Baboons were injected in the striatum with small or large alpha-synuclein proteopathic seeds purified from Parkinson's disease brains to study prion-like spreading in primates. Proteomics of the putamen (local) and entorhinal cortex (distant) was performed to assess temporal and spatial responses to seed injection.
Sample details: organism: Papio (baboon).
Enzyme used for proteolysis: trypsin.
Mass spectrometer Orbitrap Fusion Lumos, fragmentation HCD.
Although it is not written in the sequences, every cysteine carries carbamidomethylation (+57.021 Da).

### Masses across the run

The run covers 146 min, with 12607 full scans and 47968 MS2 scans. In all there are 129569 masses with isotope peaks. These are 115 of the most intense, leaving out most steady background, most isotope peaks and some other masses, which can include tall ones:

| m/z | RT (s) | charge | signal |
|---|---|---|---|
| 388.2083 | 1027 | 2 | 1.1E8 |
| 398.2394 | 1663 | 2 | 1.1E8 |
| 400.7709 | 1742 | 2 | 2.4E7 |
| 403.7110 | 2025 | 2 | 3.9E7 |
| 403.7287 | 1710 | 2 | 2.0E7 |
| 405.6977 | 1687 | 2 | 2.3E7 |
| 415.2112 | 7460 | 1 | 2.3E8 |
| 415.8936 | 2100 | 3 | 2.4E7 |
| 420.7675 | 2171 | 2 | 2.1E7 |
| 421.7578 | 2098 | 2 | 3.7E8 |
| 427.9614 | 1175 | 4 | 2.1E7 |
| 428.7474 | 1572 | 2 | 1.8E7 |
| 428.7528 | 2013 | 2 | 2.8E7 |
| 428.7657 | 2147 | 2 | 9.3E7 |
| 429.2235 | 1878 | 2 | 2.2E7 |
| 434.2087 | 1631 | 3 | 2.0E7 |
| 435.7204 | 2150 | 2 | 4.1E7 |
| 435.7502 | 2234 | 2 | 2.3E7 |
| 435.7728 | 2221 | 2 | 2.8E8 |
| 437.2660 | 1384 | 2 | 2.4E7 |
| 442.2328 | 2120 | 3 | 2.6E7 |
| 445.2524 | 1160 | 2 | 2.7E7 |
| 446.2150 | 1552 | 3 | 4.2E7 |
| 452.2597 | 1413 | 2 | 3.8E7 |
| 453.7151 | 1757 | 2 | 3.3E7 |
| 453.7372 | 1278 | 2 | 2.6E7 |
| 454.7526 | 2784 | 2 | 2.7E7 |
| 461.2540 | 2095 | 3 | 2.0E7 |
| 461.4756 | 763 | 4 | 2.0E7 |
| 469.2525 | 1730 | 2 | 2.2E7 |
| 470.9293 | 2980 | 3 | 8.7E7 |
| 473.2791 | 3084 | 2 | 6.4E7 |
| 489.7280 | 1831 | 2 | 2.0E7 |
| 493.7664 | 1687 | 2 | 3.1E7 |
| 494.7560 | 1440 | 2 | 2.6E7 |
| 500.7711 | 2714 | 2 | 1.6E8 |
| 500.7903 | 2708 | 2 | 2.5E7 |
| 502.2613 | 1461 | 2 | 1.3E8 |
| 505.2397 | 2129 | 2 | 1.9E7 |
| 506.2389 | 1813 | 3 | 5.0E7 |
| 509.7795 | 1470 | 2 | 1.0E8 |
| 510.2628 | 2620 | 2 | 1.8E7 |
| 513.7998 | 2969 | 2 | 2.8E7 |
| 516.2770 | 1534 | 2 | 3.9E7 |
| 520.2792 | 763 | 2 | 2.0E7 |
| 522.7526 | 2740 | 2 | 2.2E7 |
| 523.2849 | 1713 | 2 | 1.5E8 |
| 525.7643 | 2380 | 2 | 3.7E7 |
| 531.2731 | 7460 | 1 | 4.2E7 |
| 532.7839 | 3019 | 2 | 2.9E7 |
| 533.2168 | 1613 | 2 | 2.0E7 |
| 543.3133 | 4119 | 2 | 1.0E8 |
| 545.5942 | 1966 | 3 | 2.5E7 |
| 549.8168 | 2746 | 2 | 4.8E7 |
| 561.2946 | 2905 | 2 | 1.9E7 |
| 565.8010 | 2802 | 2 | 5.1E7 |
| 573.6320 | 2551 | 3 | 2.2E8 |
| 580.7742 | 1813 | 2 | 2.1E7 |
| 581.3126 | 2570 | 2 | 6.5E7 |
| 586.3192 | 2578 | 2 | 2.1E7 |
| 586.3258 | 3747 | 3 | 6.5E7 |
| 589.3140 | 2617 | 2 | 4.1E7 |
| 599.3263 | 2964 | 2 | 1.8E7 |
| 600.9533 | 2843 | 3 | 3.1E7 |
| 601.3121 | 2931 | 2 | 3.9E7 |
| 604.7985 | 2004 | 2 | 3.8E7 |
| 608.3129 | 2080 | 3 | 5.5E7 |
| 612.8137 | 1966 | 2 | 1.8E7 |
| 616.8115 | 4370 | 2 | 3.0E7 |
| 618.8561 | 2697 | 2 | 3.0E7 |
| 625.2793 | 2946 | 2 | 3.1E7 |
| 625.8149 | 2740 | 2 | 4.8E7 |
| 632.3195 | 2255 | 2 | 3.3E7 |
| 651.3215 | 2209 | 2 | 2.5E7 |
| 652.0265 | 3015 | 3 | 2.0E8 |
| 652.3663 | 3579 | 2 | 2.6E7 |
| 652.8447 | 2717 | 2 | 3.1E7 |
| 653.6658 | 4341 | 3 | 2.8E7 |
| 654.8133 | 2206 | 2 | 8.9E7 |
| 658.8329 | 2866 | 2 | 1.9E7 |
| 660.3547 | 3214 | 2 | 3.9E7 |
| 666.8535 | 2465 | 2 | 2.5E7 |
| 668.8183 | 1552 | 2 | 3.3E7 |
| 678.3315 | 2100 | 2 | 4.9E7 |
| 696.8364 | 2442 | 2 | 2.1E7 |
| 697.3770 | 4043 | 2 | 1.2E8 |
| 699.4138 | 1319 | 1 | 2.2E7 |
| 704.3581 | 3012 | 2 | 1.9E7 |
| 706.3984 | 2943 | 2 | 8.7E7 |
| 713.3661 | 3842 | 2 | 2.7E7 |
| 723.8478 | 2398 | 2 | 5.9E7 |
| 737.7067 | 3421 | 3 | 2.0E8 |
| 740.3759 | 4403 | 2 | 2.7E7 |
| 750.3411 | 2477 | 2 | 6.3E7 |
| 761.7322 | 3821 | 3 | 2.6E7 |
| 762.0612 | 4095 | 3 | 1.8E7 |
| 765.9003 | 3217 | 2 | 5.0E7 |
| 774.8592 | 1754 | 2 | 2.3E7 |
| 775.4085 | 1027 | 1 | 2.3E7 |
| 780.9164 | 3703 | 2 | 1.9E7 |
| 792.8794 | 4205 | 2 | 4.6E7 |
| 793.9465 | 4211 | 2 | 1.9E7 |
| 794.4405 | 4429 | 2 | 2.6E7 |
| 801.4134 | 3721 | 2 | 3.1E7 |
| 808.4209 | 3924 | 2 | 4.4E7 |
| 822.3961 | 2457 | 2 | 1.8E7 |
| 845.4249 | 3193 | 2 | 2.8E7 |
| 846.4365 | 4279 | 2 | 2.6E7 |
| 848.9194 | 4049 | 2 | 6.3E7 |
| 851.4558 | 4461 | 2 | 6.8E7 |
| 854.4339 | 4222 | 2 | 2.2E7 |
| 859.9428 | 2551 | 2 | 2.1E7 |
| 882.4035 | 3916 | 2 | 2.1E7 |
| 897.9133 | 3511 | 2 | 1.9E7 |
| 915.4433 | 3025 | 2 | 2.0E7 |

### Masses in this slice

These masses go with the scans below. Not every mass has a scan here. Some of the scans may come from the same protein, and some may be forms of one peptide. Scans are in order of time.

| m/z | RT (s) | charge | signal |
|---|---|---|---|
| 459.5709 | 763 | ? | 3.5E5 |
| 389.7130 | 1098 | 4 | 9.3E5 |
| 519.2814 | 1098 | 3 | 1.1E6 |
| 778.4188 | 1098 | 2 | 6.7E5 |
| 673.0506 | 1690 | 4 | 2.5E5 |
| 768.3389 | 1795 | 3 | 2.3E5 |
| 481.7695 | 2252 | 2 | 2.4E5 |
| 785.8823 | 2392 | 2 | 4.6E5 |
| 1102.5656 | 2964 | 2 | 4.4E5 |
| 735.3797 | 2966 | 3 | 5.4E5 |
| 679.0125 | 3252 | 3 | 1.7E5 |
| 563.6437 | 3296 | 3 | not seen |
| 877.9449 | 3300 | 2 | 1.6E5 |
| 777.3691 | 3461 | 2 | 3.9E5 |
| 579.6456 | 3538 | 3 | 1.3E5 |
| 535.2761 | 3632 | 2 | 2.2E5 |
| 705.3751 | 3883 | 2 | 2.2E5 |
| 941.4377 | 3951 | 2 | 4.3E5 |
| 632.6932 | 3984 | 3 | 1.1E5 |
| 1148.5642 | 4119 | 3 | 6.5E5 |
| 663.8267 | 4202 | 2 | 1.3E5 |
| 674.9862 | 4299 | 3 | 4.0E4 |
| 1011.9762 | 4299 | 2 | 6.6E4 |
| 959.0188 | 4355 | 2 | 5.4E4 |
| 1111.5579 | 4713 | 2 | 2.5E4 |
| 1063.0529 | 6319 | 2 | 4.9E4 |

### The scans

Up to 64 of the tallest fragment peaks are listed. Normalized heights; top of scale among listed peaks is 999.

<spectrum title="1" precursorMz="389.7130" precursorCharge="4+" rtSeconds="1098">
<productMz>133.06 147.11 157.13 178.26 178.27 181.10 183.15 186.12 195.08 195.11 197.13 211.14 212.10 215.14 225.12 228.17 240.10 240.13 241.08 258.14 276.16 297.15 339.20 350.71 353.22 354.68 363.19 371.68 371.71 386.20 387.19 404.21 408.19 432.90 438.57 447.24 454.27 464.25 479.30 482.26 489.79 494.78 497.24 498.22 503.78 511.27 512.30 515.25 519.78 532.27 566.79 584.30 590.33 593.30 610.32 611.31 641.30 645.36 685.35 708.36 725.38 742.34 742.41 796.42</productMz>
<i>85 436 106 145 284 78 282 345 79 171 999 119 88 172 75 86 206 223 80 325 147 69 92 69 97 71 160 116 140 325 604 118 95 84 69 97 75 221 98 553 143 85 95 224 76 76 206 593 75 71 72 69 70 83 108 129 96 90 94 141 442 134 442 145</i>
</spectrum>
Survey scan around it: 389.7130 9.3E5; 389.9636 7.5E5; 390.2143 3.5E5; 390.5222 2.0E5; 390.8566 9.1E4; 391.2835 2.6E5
Fragment matches:
  387.19 y3-NH3
  515.25 y4-NH3
  482.26 b4-H2O
  742.41 y6
  725.38 y6-NH3
  147.11 y1
  186.12 internal GK
  386.20 y3-H2O
  258.14 y2-H2O
  183.15 internal PL-CO
  215.14 a2
  363.19 y6-NH3(2+)
  276.16 y2
  796.42 b7-H2O
  371.71 y6(2+)
  611.31 b5-H2O
  211.14 internal PL
  404.21 y3
  447.24 b8-H2O(2+)
  353.22 b3-H2O
  339.20 internal PLQ
  645.36 y5
  503.78 b9-H2O(2+)
  225.12 b2-H2O
  519.78 y9-H2O(2+)
  532.27 y4
  438.57 y11(3+)
  584.30 y10-H2O(2+)
Best candidate: EIKEEGKPLQQEK (high, 99%)
Protein: Neurofilament medium polypeptide (NEFM, A0A2I3LY52, Papio anubis)

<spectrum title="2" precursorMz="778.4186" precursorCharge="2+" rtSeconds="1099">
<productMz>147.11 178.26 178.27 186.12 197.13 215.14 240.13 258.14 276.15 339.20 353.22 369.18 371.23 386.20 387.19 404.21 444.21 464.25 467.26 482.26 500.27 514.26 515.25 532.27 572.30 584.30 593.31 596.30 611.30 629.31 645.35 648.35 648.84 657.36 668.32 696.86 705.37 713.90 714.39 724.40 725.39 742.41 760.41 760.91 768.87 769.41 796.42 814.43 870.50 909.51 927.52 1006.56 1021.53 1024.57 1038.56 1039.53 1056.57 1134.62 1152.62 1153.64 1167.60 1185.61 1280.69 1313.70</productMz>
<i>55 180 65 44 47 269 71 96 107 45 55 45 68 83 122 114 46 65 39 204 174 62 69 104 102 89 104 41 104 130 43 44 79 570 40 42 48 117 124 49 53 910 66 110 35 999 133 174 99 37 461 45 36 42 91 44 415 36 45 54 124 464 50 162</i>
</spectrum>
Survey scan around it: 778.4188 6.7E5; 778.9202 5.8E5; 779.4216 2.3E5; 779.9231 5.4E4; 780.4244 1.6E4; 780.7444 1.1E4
The same neutral mass as scan 1, at another charge and at about the same time. The peaks in common include scan 1's y1, y2, y3, y4, y5 and y6.
Fragment matches:
  769.41 parent-H2O(2+)
  742.41 y6
  657.36 y11(2+)
  1185.61 y10
  927.52 y8
  1056.57 y9
  215.14 a2
  482.26 b4-H2O
  500.27 b4
  814.43 b7
  1313.70 y11
  796.42 b7-H2O
  629.31 b5
  1167.60 y10-H2O
  714.39 y12(2+)+i
  387.19 y3-NH3
  713.90 y12(2+)
  404.21 y3
  276.15 y2
  611.30 b5-H2O
  532.27 y4
  593.31 y10(2+)
  870.50 y7
  258.14 y2-H2O
  1038.56 y9-H2O
  584.30 y10-H2O(2+)
  386.20 y3-H2O
  648.84 y11-NH3(2+)
  515.25 y4-NH3
  371.23 b3
  514.26 y4-H2O
  353.22 b3-H2O
  147.11 y1
  1153.64 b10+i
  725.39 y6-NH3
  1280.69 b11
  724.40 y6-H2O
  705.37 b12(2+)
  444.21 internal KEEG
  339.20 internal PLQ
  1006.56 b9-H2O
  1152.62 b10
  1039.53 y9-NH3
  186.12 internal GK
  648.35 y11-H2O(2+)
  645.35 y5
  1024.57 b9
  596.30 internal PLQQE
  668.32 b6-H2O
  467.26 internal PLQQ
  909.51 y8-H2O
  1134.62 b10-H2O
Best candidate: EIKEEGKPLQQEK (high, 99%)
Protein: Neurofilament medium polypeptide (NEFM, A0A2I3LY52, Papio anubis)

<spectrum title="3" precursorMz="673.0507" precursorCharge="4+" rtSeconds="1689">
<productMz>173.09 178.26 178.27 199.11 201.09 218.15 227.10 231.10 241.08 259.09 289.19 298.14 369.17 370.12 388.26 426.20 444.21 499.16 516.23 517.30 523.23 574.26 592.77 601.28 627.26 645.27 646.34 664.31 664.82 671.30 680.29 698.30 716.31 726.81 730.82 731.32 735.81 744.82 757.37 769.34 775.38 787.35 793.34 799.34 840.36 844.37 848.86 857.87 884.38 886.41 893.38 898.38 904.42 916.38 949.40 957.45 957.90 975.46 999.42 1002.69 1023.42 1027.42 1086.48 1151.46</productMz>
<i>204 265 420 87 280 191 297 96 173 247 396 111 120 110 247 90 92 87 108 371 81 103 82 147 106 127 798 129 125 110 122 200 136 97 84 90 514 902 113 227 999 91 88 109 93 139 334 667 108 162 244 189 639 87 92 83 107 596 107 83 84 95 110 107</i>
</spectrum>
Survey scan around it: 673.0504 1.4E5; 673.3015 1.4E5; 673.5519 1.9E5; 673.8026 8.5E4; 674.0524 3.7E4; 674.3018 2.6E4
Fragment matches:
  775.38 y7
  744.82 b13(2+)
  646.34 y6
  857.87 b15(2+)
  904.42 y8
  975.46 y9
  735.81 b13-H2O(2+)
  289.19 y3
  517.30 y5
  848.86 b15-H2O(2+)
  227.10 internal EP
  201.09 internal EA
  388.26 y4
  259.09 b2
  893.38 b16(2+)
  769.34 b7-H2O
  173.09 internal EA-CO
  698.30 b6-H2O
  218.15 y2
  898.38 b8-H2O
  241.08 b2-H2O
  886.41 y8-H2O
  601.28 y11(2+)
  716.31 b6
  645.27 b5
  680.29 b12(2+)
  369.17 b3-H2O
  757.37 y7-H2O
  298.14 internal PEA
  1086.48 y10-H2O
  671.30 b12-H2O(2+)
  516.23 b4
  884.38 b16-H2O(2+)
  957.90 b17(2+)
  1151.46 b20(2+)
  627.26 b5-H2O
  231.10 a2
  1027.42 b9-H2O
  444.21 internal EEKG
  787.35 b7
  793.34 b14(2+)
  199.11 internal EP-CO
  916.38 b8
  957.45 y9-H2O
  592.77 y11-NH3(2+)
Best candidate: EEKEEAAEEKGEEPEAEEEEVAAK (high, 99%)
Protein: Neurofilament medium polypeptide (NEFM, A0A2I3LY52, Papio anubis)

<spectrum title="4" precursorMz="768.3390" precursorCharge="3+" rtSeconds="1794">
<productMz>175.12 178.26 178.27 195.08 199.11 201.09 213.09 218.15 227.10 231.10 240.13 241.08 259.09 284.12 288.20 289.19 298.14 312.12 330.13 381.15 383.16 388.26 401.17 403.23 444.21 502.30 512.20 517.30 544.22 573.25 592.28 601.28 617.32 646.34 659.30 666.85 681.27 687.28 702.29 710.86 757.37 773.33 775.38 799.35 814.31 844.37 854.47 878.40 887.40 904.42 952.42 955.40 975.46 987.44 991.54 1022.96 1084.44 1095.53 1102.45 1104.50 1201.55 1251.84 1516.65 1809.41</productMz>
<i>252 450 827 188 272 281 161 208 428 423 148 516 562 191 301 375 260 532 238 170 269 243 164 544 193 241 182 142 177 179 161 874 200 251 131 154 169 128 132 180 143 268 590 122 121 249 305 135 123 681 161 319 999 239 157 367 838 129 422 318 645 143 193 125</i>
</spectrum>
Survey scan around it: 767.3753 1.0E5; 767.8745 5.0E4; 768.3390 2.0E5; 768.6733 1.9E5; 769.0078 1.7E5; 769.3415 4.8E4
Relative to scan 3, the neutral mass is about 386.18 Da lighter. Recurring here: that scan's y3, y4, y5, y6, y7, y8, y9 and y11(2+). Shifted by that mass: scan 3's b6 to 330.13 (b3 here), b7 to 401.17 (b4 here).
Fragment matches:
  975.46 y9
  601.28 y11(2+)
  1084.44 b10-H2O
  904.42 y8
  1201.55 y11
  775.38 y7
  259.09 b2
  312.12 b3-H2O
  241.08 b2-H2O
  227.10 internal EP
  231.10 a2
  1102.45 b10
  289.19 y3
  1022.96 y19(2+)
  955.40 b9-H2O
  1104.50 y10
  201.09 internal EA
  199.11 internal EP-CO
  383.16 b4-H2O
  298.14 internal PEA
  646.34 y6
  844.37 b8
  388.26 y4
  987.44 y18(2+)
  330.13 b3
  218.15 y2
  444.21 y8-NH3(2+)
  1516.65 y14
  512.20 b5-H2O
  401.17 b4
  592.28 y11-H2O(2+)
  757.37 y7-H2O
  517.30 y5
  878.40 y16-H2O(2+)
  887.40 y16(2+)
Best candidate: EEAAEEKGEEPEAEEEEVAAK (high, 99%)
Protein: Neurofilament medium polypeptide (NEFM, A0A2I3LY52, Papio anubis)

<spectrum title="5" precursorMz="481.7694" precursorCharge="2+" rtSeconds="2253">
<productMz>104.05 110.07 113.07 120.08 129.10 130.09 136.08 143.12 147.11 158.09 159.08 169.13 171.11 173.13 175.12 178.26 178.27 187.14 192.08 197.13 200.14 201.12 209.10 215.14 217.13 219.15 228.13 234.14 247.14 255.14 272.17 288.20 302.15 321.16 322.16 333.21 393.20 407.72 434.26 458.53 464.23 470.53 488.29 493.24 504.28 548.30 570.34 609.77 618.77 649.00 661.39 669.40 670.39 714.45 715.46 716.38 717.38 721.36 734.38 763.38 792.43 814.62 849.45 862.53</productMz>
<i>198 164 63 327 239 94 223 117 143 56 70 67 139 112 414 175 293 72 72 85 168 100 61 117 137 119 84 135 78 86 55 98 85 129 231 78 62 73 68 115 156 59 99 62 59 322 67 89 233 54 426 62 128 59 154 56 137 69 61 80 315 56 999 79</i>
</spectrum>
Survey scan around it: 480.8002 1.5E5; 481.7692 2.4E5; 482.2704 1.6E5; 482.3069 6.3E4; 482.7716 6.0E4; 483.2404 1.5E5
Fragment matches:
  849.45 y8
  661.39 y6
  548.30 y5
  792.43 y7
  129.10 y1-H2O
  104.05 immonium M
  147.11 y1
  171.11 b2
  234.14 y2
  143.12 a2
  130.09 y1-NH3
  302.15 b3
  333.21 y3
  434.26 y4
Best candidate: LGMLNTVSK (high, 99%)
Protein: SH3 domain containing GRB2 like 3, endophilin A3 (SH3GL3, A0A2I3N7A0, Papio anubis)

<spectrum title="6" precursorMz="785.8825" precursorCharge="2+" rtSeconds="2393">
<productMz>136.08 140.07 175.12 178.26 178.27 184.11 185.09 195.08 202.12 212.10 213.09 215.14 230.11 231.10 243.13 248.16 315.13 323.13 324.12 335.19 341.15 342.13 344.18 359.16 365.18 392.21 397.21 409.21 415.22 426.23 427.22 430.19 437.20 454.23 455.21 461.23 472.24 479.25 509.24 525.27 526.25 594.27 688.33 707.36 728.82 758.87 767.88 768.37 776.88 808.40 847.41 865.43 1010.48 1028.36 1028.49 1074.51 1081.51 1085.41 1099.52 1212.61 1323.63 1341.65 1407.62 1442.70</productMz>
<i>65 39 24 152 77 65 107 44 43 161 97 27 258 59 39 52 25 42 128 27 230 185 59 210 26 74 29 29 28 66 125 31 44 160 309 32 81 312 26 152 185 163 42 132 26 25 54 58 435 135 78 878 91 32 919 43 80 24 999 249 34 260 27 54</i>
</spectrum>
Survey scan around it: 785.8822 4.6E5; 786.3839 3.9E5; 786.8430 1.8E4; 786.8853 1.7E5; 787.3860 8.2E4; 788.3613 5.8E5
Fragment matches:
  1099.52 y11
  1028.49 y10
  865.43 y9
  776.88 parent-H2O(2+)
  479.25 y5
  455.21 b4-NH3
  1341.65 y13
  230.11 b2
  1212.61 y12
  341.15 b3-H2O
  359.16 b3
  342.13 b3-NH3
  526.25 b5-NH3
  594.27 y6
  212.10 b2-H2O
  454.23 b4-H2O
  525.27 b5-H2O
  808.40 y8
  707.36 y7
  213.09 b2-NH3
  1010.48 y10-H2O
  472.24 b4
  1081.51 y11-H2O
  847.41 y9-H2O
  392.21 y4
  136.08 immonium Y
  344.18 internal TEI
  231.10 internal TE
  1442.70 y14
  248.16 y2
  202.12 a2
  1074.51 b10-H2O
  688.33 b6-H2O
  243.13 internal EI
  461.23 y5-H2O
  415.22 internal TEIA
  215.14 internal TL
  1407.62 b14-NH3
  335.19 y3
Best candidate: QTEIAYGTLDSGSTK (high, 99%)
Protein: Glutamate receptor (GRIA2, A0A2I3LN27, Papio anubis)

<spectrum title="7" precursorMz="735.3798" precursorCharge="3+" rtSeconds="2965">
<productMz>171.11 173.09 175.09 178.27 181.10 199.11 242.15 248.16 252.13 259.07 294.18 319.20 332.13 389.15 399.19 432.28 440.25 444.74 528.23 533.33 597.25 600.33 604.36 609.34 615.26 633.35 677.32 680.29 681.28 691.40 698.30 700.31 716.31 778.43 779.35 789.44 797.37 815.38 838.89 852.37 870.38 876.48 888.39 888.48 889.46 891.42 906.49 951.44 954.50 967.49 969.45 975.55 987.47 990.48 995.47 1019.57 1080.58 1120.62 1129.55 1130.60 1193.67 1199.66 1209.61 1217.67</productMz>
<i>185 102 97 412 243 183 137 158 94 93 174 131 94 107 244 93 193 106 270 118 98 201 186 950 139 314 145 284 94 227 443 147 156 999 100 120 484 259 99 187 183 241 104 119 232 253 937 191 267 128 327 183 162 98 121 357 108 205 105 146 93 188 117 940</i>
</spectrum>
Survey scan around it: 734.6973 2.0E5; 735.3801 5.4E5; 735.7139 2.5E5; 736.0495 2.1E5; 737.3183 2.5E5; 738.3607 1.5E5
Fragment matches:
  778.43 y8
  609.34 y12(2+)
  1217.67 y12
  906.49 y9
  1019.57 y10
  969.45 b10-H2O
  528.23 internal PATEE
  399.19 internal PATE
  181.10 internal TP-H2O
  889.46 y9-NH3
  691.40 y7
  1120.62 y11
  600.33 y12-H2O(2+)
  440.25 internal PTIQ
  1199.66 y12-H2O
  604.36 y6
  171.11 internal TP-CO
  870.38 b9-H2O
  199.11 internal TP
  987.47 b10
  248.16 y2
  700.31 b7
  615.26 internal PATEES
  242.15 a3
  319.20 y3
  888.48 y9-H2O
  533.33 y5
  444.74 y9-H2O(2+)
  888.39 b9
  173.09 b2
  252.13 b3-H2O
  432.28 y4
Best candidate: ATPATEESTVPTIQSSATLATK (high, 99%)
Protein: CaM kinase-like vesicle-associated protein (CAMKV, A0A096NBQ4, Papio anubis)
Likely interfering peptide: TKEQANAVSEAVVSSVNTVAAK (3+), giving y8 789.44, y9 876.48, y10 975.55, b11 1129.55

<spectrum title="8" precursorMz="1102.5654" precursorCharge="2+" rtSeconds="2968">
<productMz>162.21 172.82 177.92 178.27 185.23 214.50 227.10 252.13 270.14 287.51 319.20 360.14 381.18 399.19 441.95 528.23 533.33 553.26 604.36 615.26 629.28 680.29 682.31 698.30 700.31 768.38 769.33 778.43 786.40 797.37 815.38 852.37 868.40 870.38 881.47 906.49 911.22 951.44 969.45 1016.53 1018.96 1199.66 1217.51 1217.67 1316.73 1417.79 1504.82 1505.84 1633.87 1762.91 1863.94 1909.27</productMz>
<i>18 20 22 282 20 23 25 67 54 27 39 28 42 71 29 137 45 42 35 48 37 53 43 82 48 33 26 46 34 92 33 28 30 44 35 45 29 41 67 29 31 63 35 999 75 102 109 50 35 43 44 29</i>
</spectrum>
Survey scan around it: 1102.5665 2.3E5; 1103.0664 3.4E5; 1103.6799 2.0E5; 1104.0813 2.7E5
The same neutral mass as scan 7, in a different charge state and at about the same time. Shared peaks include scan 7's b7, y3, y5, y6, y8, y9 and y12.
Fragment matches:
  1217.67 y12
  528.23 internal PATEE
  1504.82 y15
  1417.79 y14
  1316.73 y13
  399.19 internal PATE
  252.13 b3-H2O
  969.45 b10-H2O
  1199.66 y12-H2O
  270.14 b3
  700.31 b7
  615.26 internal PATEES
  778.43 y8
  906.49 y9
  533.33 y5
  1863.94 y18
  870.38 b9-H2O
  682.31 b7-H2O
  1762.91 y17
  553.26 b6-H2O
  319.20 y3
  604.36 y6
  1633.87 y16
  1016.53 y20(2+)
  360.14 internal TEE
  769.33 b8-H2O
Best candidate: ATPATEESTVPTIQSSATLATK (high, 99%)
Protein: CaM kinase-like vesicle-associated protein (CAMKV, A0A096NBQ4, Papio anubis)

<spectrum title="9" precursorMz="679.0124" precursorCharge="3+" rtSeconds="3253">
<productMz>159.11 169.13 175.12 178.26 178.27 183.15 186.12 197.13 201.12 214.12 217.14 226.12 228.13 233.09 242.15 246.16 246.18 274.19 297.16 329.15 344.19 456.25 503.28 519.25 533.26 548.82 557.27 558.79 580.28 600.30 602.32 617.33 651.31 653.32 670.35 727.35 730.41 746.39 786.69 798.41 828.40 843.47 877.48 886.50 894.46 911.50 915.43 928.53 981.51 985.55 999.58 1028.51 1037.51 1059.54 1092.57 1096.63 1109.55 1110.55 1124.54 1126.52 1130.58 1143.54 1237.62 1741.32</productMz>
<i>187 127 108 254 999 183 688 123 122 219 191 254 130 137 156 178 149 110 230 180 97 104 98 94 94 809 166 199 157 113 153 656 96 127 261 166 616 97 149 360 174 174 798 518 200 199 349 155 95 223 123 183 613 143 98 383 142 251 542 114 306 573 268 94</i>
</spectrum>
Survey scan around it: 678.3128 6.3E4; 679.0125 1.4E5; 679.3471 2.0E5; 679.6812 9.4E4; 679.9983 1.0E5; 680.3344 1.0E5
Fragment matches:
  877.48 y7
  186.12 b2
  617.33 y5
  730.41 y6
  1037.51 y8
  1124.54 y9
  798.41 b7
  1237.62 y10
  670.35 b6
  297.16 b3-H2O
  894.46 b8-NH3
  911.50 b8
  557.27 b5
  246.18 y2
  600.30 y5-NH3
  456.25 b8(2+)
  503.28 y4
  519.25 y8(2+)
Best candidate: GKENQLQLSCFINQEVK (high, 99%)
Protein: Ubiquitin carboxyl-terminal hydrolase (USP14, A0A8I5NBP1, Papio anubis)

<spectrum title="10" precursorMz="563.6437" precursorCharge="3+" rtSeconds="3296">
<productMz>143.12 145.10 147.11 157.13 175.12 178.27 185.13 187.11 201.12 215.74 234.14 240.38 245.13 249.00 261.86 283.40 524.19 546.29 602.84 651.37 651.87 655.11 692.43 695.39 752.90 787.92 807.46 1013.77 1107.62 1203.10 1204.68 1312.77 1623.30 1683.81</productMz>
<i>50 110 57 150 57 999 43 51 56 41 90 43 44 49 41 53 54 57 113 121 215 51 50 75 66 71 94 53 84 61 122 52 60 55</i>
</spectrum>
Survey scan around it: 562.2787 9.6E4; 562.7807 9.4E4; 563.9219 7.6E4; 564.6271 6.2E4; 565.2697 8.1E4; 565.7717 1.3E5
Fragment matches:
  651.87 y11(2+)+i
  157.13 a2
  1204.68 y10
  651.37 y11(2+)
  602.84 y10(2+)
  234.14 y2
  1107.62 y9
  787.92 y14(2+)
  147.11 y1
  185.13 b2
Best candidate: LADSPPPHVWQLISK at M+1 (high, 99%)
Protein: Ubiquitin-like protein 4A (UBL4A, A0A096MZ29, Papio anubis)

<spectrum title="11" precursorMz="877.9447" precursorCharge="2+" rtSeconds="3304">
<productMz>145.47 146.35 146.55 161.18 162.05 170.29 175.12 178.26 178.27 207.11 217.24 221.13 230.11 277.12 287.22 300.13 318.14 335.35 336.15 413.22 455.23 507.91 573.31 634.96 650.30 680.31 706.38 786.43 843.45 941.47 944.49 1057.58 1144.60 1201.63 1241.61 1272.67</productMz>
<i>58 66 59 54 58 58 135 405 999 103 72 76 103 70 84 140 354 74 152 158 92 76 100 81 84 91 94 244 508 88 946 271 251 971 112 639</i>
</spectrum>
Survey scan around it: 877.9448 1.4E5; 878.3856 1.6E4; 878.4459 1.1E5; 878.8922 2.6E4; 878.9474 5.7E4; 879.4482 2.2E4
Fragment matches:
  1201.63 y11
  944.49 y8
  1272.67 y12
  843.45 y7
  318.14 b3-H2O
  1057.58 y9
  1144.60 y10
  786.43 y6
  413.22 y3
  336.15 b3
  175.12 y1
  207.11 a2
  680.31 b7-H2O
Best candidate: FSTFAGSITGPLYTHR (high, 99%)
Protein: Neurofilament medium polypeptide (NEFM, A0A2I3LY52, Papio anubis)

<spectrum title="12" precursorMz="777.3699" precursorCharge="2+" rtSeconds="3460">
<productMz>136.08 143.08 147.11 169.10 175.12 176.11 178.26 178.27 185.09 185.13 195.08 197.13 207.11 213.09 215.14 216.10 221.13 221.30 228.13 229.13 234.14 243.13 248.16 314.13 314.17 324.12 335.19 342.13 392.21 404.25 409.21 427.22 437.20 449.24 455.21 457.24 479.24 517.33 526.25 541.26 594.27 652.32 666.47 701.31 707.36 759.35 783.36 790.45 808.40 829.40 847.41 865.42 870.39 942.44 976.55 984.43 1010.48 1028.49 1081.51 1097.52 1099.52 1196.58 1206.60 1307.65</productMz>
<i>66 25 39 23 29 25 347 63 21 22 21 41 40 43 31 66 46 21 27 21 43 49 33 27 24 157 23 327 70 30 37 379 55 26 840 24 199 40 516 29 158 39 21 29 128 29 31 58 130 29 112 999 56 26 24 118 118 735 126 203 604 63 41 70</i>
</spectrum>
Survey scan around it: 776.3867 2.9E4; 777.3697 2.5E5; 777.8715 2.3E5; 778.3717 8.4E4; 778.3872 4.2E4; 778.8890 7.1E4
Compared with scan 6, the neutral mass is about 17.03 Da lighter. The peaks in common include that scan's y4, y5, y6, y7, y8, y9, y10 and y11. Shifted by that mass: scan 6's b2 to 213.09, b3 to 342.13, b4 to 455.21.
Fragment matches:
  865.42 y9
  455.21 b4
  1028.49 y10
  1099.52 y11
  526.25 b5
  427.22 a4
  342.13 b3
  479.24 y5
  594.27 y6
  324.12 b3-H2O
  808.40 y8
  707.36 y7
  1081.51 y11-H2O
  1010.48 y10-H2O
  847.41 y9-H2O
  392.21 y4
  136.08 immonium Y
  437.20 b4-H2O
  243.13 internal EI
  213.09 b2
  197.13 internal TL-H2O
  147.11 y1
  248.16 y2
  215.14 internal TL
  541.26 y11-H2O(2+)
  314.13 a3
  314.17 internal EIA
  335.19 y3
  185.13 internal IA
  195.08 b2-H2O
  185.09 a2
Best candidate: (-17.03)-QTEIAYGTLDSGSTK (high, 99%)
Protein: Glutamate receptor (GRIA2, A0A2I3LN27, Papio anubis)

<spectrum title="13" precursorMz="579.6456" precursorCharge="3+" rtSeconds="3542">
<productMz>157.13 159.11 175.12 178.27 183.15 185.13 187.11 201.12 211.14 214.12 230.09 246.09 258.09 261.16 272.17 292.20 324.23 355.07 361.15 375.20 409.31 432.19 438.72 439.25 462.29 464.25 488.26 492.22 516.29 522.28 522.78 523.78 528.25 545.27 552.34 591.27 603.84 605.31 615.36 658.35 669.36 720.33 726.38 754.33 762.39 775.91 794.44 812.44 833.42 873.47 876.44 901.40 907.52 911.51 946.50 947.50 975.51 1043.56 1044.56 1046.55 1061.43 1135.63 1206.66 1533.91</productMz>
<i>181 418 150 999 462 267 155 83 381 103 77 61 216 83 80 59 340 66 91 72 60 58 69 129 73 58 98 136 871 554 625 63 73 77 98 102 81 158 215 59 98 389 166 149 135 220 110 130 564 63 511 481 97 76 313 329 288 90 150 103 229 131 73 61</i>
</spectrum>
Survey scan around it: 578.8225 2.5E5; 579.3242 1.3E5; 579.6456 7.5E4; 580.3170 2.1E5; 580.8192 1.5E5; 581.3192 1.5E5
Fragment matches:
  159.11 a2
  775.91 y13(2+)
  726.38 y12(2+)
  187.11 b2
  1135.63 y9
  794.44 y6
  669.36 y11(2+)
  907.52 y7
  603.84 y10(2+)
  1206.66 y10
Best candidate: SVVNMADIIYKDQLK (fairly high, 90%)
Protein: ADAM metallopeptidase domain 22 (ADAM22, A0A2I3M499, Papio anubis)
Likely interfering peptide: LPLLDIACNK (2+), giving b2 211.14, y2 261.16, b3 324.23, y4 492.22, b5 552.34, y5 605.31, y6 720.33, y7 833.42, y8 946.50, y9 1043.56

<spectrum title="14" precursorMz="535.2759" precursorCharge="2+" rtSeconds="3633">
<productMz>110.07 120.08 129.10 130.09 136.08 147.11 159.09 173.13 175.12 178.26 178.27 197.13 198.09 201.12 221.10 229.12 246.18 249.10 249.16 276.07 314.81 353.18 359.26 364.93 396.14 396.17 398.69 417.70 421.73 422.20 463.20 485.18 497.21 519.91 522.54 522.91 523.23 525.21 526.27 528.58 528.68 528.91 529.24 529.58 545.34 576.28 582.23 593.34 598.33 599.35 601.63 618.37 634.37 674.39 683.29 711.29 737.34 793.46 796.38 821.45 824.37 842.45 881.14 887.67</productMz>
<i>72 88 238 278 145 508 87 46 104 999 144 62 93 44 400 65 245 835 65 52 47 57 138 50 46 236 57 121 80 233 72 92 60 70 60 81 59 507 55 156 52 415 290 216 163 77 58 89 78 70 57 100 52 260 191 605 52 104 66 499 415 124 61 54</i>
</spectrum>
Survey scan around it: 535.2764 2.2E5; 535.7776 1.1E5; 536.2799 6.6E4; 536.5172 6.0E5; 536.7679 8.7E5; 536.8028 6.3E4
Fragment matches:
  249.10 b2
  711.29 b5
  147.11 y1
  525.21 b4
  821.45 y6
  824.37 b6
  221.10 a2
  130.09 y1-NH3
  674.39 y5
  246.18 y2
  129.10 y1-H2O
  396.17 b3
  683.29 a5
  545.34 y4
  359.26 y3
  120.08 immonium F
  159.09 immonium W
  576.28 internal FEWL
  110.07 immonium H
  463.20 internal FEW
  796.38 a6
  497.21 a4
  526.27 parent-H2O(2+)
Best candidate: (-17.03)-QHFEWLVK (high, 99%)
Protein: Prolyl endopeptidase (PREP, A0A096NAZ8, Papio anubis)

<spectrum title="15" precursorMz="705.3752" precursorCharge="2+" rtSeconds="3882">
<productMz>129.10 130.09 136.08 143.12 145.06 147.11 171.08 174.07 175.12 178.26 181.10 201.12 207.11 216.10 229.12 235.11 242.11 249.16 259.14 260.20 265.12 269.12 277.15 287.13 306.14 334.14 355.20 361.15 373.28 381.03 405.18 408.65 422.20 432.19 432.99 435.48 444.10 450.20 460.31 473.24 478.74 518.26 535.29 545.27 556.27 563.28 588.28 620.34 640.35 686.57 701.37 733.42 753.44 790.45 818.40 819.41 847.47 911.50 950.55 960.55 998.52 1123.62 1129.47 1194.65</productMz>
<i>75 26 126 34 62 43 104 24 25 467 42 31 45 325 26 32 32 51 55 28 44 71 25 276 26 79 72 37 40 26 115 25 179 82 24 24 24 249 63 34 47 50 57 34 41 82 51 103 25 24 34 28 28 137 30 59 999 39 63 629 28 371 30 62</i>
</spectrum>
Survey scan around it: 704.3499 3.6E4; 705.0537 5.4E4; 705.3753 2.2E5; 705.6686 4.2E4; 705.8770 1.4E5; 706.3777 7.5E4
Fragment matches:
  847.47 y8
  960.55 y9
  1123.62 y10
  216.10 b3
  287.13 b4
  450.20 b5
  422.20 a5
  790.45 y7
  136.08 immonium Y
  620.34 y5
  432.19 b5-H2O
  563.28 b6
  129.10 y1-H2O
  269.12 b4-H2O
  460.31 y4
  1194.65 y11
  145.06 b2
  535.29 a6
  259.14 a4
  249.16 internal YI-CO
  207.11 internal AY-CO
  147.11 y1
  373.28 y3
  361.15 internal ICS
  545.27 b6-H2O
  235.11 internal AY
  201.12 internal SL
  733.42 y6
  260.20 y2
  130.09 y1-NH3
  306.14 internal AAY
  277.15 internal YI
Best candidate: SGAAYIGGICSLLK (high, 99%)
Protein: ADAM metallopeptidase domain 22 (ADAM22, A0A2I3M499, Papio anubis)

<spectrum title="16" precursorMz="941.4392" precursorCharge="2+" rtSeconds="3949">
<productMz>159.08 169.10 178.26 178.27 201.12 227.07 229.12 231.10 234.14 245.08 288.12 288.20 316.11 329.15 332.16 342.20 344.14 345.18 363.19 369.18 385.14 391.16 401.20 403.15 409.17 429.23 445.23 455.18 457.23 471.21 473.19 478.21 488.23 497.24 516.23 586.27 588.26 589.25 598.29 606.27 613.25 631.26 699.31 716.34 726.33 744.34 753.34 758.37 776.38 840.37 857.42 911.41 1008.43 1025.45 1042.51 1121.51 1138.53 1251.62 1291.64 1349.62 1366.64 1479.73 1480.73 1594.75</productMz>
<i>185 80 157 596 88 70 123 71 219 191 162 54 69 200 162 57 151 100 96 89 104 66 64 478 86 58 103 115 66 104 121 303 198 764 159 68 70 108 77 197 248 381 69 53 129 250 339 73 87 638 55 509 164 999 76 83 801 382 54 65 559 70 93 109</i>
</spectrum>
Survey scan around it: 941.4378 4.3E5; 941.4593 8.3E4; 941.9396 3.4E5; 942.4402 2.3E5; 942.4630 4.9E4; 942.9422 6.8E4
Fragment matches:
  1025.45 y9
  1138.53 y10
  840.37 y7
  1366.64 y12
  911.41 y8
  403.15 b4
  1251.62 y11
  631.26 b6
  753.34 y6
  478.21 y4
  744.34 b7
  613.25 b6-H2O
  234.14 y2
  488.23 a5
  606.27 y5
  245.08 internal ED
  159.08 b2
  1008.43 y9-NH3
  288.12 b3
  516.23 b5
  344.14 internal DLD
  726.33 b7-H2O
  229.12 internal DL
  473.19 internal EDLD
  1594.75 y14
  589.25 y5-NH3
  385.14 b4-H2O
  345.18 y3-H2O
  363.19 y3
  1480.73 y13+i
  201.12 internal DL-CO
  1121.51 y10-NH3
  1042.51 b10
  227.07 internal ED-H2O
  588.26 y5-H2O
  1479.73 y13
  316.11 internal AED
  391.16 internal FQD
  457.23 internal DLDL
  1349.62 y12-NH3
  342.20 internal LDL
  857.42 b8
  716.34 a7
Best candidate: SAEDLDLLNASFQDESK (high, 99%)
Protein: Synaptojanin-1 (SYNJ1, A0A2I3MT38, Papio anubis)

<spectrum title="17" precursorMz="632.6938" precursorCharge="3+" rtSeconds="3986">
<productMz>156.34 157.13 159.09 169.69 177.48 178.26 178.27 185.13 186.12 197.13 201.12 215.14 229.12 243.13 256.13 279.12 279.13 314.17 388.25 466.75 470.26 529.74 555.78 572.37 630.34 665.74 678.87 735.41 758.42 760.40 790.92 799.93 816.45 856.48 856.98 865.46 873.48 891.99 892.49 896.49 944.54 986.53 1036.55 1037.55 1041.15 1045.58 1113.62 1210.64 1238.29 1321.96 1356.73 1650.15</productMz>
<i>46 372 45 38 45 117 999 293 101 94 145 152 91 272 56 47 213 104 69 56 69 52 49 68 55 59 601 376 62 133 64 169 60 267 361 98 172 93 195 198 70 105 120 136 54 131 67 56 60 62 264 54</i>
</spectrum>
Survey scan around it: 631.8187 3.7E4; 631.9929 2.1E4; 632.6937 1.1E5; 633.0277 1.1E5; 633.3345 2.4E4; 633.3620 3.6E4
Fragment matches:
  678.87 y12(2+)
  735.41 y13(2+)
  157.13 a2
  856.98 y15(2+)+i
  185.13 b2
  856.48 y15(2+)
  1356.73 y12
  892.49 y16(2+)+i
  799.93 y14(2+)
  1045.58 y9
  314.17 internal ALE
  891.99 y16(2+)
  944.54 y8
  388.25 y3
  572.37 y5
  790.92 y14-H2O(2+)
  816.45 y7
  630.34 y11(2+)
Best candidate: LALELPDVTKEDLALQK (high, 99%)
Protein: Regulator of microtubule dynamics protein 3 (A0A096NTI1, Papio anubis)

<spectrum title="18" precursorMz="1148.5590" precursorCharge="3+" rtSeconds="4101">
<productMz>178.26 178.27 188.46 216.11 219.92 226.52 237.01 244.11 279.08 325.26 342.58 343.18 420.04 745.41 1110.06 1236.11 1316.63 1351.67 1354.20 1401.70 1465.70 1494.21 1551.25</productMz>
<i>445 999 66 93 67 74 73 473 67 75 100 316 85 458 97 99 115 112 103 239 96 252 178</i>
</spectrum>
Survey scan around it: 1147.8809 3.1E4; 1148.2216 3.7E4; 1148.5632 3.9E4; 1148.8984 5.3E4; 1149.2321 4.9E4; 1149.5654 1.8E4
Fragment matches:
  244.11 b2
  745.41 y7
  343.18 b3
  1401.70 y13
  1551.25 y28(2+)
  1316.63 y23(2+)
  1110.06 y20(2+)
  216.11 a2
Best candidate: GWVLGPSN(+0.98)YYSFASQQQKPEDTTIPSTELAK (low, 40%); else GWVLGPSNYYSFASQQQKPEDTTIPSTELAK at M+1 (very low, 15%)
Protein: 26S proteasome non-ATPase regulatory subunit 8 (PSMD8, A0A0A0MVR5, Papio anubis), if the peptide is right

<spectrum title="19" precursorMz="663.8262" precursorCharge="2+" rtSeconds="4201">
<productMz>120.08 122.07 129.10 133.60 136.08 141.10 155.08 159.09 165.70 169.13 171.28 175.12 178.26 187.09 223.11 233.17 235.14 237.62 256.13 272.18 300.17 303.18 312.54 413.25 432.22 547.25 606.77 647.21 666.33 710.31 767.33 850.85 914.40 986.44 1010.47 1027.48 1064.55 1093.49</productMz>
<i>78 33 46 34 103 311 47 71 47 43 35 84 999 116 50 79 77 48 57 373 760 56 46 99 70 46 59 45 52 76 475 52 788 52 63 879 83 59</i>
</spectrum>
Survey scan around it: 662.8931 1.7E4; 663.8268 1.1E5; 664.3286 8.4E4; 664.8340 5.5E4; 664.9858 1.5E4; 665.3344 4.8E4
Fragment matches:
  1027.48 y8
  914.40 y7
  300.17 b2
  767.33 y6
  272.18 a2
  136.08 immonium Y
  413.25 b3
  175.12 y1
  120.08 immonium F
  710.31 y5
  159.09 immonium W
  432.22 y3
  1010.47 y8-NH3
  303.18 y2
  547.25 y4
Best candidate: LWLFGYDEQR (high, 99%)
Protein: Ubiquitin-like-conjugating enzyme ATG3 (A0A096NWY4, Papio anubis)

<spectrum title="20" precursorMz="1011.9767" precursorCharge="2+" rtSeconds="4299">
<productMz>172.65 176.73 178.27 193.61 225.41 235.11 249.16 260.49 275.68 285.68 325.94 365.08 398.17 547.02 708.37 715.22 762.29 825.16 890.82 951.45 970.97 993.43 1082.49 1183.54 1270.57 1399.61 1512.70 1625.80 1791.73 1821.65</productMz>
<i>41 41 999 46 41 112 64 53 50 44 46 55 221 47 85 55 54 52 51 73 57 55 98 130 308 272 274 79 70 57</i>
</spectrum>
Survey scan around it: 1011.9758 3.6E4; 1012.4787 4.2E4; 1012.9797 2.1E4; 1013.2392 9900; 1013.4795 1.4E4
Fragment matches:
  1270.57 y10
  1512.70 y12
  1399.61 y11
  398.17 b3
  1183.54 y9
  235.11 b2
  1082.49 y8
  708.37 y5
  951.45 y7
Best candidate: YAYLLESTMNEYIEQR (high, 99%)
Protein: Glutamate receptor (GRIA2, A0A2I3LN27, Papio anubis)

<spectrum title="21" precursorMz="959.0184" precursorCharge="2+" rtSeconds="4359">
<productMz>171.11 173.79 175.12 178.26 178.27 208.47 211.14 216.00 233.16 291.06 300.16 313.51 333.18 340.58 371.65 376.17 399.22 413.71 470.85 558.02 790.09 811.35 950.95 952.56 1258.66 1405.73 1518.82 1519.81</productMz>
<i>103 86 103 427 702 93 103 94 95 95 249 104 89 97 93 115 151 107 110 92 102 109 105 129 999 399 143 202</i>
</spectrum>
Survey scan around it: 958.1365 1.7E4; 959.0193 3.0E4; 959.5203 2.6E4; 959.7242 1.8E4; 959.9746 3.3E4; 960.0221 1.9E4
Fragment matches:
  1258.66 y12
  1405.73 y13
  300.16 b3
  1519.81 y14+i
  399.22 b4
  1518.82 y14
  175.12 y1
  171.11 b2
Best candidate: VAEVIFPTADSTAVELVR (fairly high, 90%)
Protein: RIMS-binding protein 2 (RIMBP2, A0A2I3MXD2, Papio anubis)

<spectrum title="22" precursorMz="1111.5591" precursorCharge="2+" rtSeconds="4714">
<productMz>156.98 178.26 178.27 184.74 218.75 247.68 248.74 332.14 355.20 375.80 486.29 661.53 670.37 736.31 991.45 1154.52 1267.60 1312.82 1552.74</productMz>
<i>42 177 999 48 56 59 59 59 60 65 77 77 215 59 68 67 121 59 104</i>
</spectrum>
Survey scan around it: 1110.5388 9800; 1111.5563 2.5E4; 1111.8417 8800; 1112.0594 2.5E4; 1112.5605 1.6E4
Fragment matches:
  670.37 y6
  1267.60 b11
  1552.74 b13
  486.29 y4
  991.45 b9
  1154.52 b10
  355.20 internal PEK
Best candidate: (-17.03)-QIIEDQSGHYIWVPSPEKL (fairly high, 90%)
Protein: Discs large MAGUK scaffold protein 3 (DLG3, A0A2I3MJE9, Papio anubis)

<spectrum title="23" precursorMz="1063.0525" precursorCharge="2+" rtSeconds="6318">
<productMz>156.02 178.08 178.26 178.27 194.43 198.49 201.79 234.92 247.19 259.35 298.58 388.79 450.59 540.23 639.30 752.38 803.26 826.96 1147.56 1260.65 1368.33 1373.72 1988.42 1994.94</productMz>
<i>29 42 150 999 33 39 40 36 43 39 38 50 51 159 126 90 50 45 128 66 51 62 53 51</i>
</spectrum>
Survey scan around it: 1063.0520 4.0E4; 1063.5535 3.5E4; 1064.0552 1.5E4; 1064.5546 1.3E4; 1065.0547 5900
Fragment matches:
  540.23 b5
  1147.56 y11
  639.30 b6
  752.38 b7
  1260.65 y12
  1373.72 y13
Best candidate: (-17.03)-QEAIDVLLLGNTLNSDLADK (fairly high, 90%)
Protein: Synaptojanin-1 (SYNJ1, A0A2I3MT38, Papio anubis)

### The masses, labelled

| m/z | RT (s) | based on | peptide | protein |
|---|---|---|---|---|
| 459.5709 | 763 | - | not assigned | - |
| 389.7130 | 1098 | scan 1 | EIKEEGKPLQQEK | NEFM |
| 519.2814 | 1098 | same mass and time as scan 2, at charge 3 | EIKEEGKPLQQEK | NEFM |
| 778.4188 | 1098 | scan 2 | EIKEEGKPLQQEK | NEFM |
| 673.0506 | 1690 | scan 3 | EEKEEAAEEKGEEPEAEEEEVAAK | NEFM |
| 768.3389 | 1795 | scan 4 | EEAAEEKGEEPEAEEEEVAAK | NEFM |
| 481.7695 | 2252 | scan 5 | LGMLNTVSK | SH3GL3 |
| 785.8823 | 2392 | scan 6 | QTEIAYGTLDSGSTK | GRIA2 |
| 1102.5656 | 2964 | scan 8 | ATPATEESTVPTIQSSATLATK | CAMKV |
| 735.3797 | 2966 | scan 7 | ATPATEESTVPTIQSSATLATK | CAMKV |
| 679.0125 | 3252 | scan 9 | GKENQLQLSCFINQEVK | USP14 |
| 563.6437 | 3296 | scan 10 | LADSPPPHVWQLISK at M+1 | UBL4A |
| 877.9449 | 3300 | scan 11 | FSTFAGSITGPLYTHR | NEFM |
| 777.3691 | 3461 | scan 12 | (-17.03)-QTEIAYGTLDSGSTK | GRIA2 |
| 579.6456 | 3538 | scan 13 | SVVNMADIIYKDQLK | ADAM22 |
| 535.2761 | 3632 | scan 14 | (-17.03)-QHFEWLVK | PREP |
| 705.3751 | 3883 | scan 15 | SGAAYIGGICSLLK | ADAM22 |
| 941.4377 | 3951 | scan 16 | SAEDLDLLNASFQDESK | SYNJ1 |
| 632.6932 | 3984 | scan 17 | LALELPDVTKEDLALQK | Regulator of microtubule dynamics protein 3 (A0A096NTI1) |
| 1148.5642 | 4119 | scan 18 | GWVLGPSN(+0.98)YYSFASQQQKPEDTTIPSTELAK (only a guess) | PSMD8, if the peptide is right |
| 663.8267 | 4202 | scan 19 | LWLFGYDEQR | Ubiquitin-like-conjugating enzyme ATG3 (A0A096NWY4) |
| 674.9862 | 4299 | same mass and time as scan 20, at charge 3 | YAYLLESTMNEYIEQR | GRIA2 |
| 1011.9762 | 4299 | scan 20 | YAYLLESTMNEYIEQR | GRIA2 |
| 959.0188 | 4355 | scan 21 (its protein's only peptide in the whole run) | VAEVIFPTADSTAVELVR | RIMBP2 (rests on one peptide) |
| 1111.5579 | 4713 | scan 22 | (-17.03)-QIIEDQSGHYIWVPSPEKL | DLG3 |
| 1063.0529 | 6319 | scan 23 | (-17.03)-QEAIDVLLLGNTLNSDLADK | SYNJ1 |

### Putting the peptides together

- Scans 1, 2, 3, 4 and 11: 4 peptides of Neurofilament medium polypeptide (NEFM, A0A2I3LY52, Papio anubis). These scans cover residues 412-427, 487-510 and 724-736 of its 880 residues.
- Scans 6, 12 and 20: 2 peptides of Glutamate receptor (GRIA2, A0A2I3LN27, Papio anubis). These scans cover residues 663-677 and 721-736 of its 883 residues.
- Scans 13 and 15: 2 peptides of ADAM metallopeptidase domain 22 (ADAM22, A0A2I3M499, Papio anubis). These scans cover residues 268-282 and 340-353 of its 947 residues.
- Scans 16 and 23: 2 peptides of Synaptojanin-1 (SYNJ1, A0A2I3MT38, Papio anubis). These scans cover residues 551-570 and 898-914 of its 1389 residues.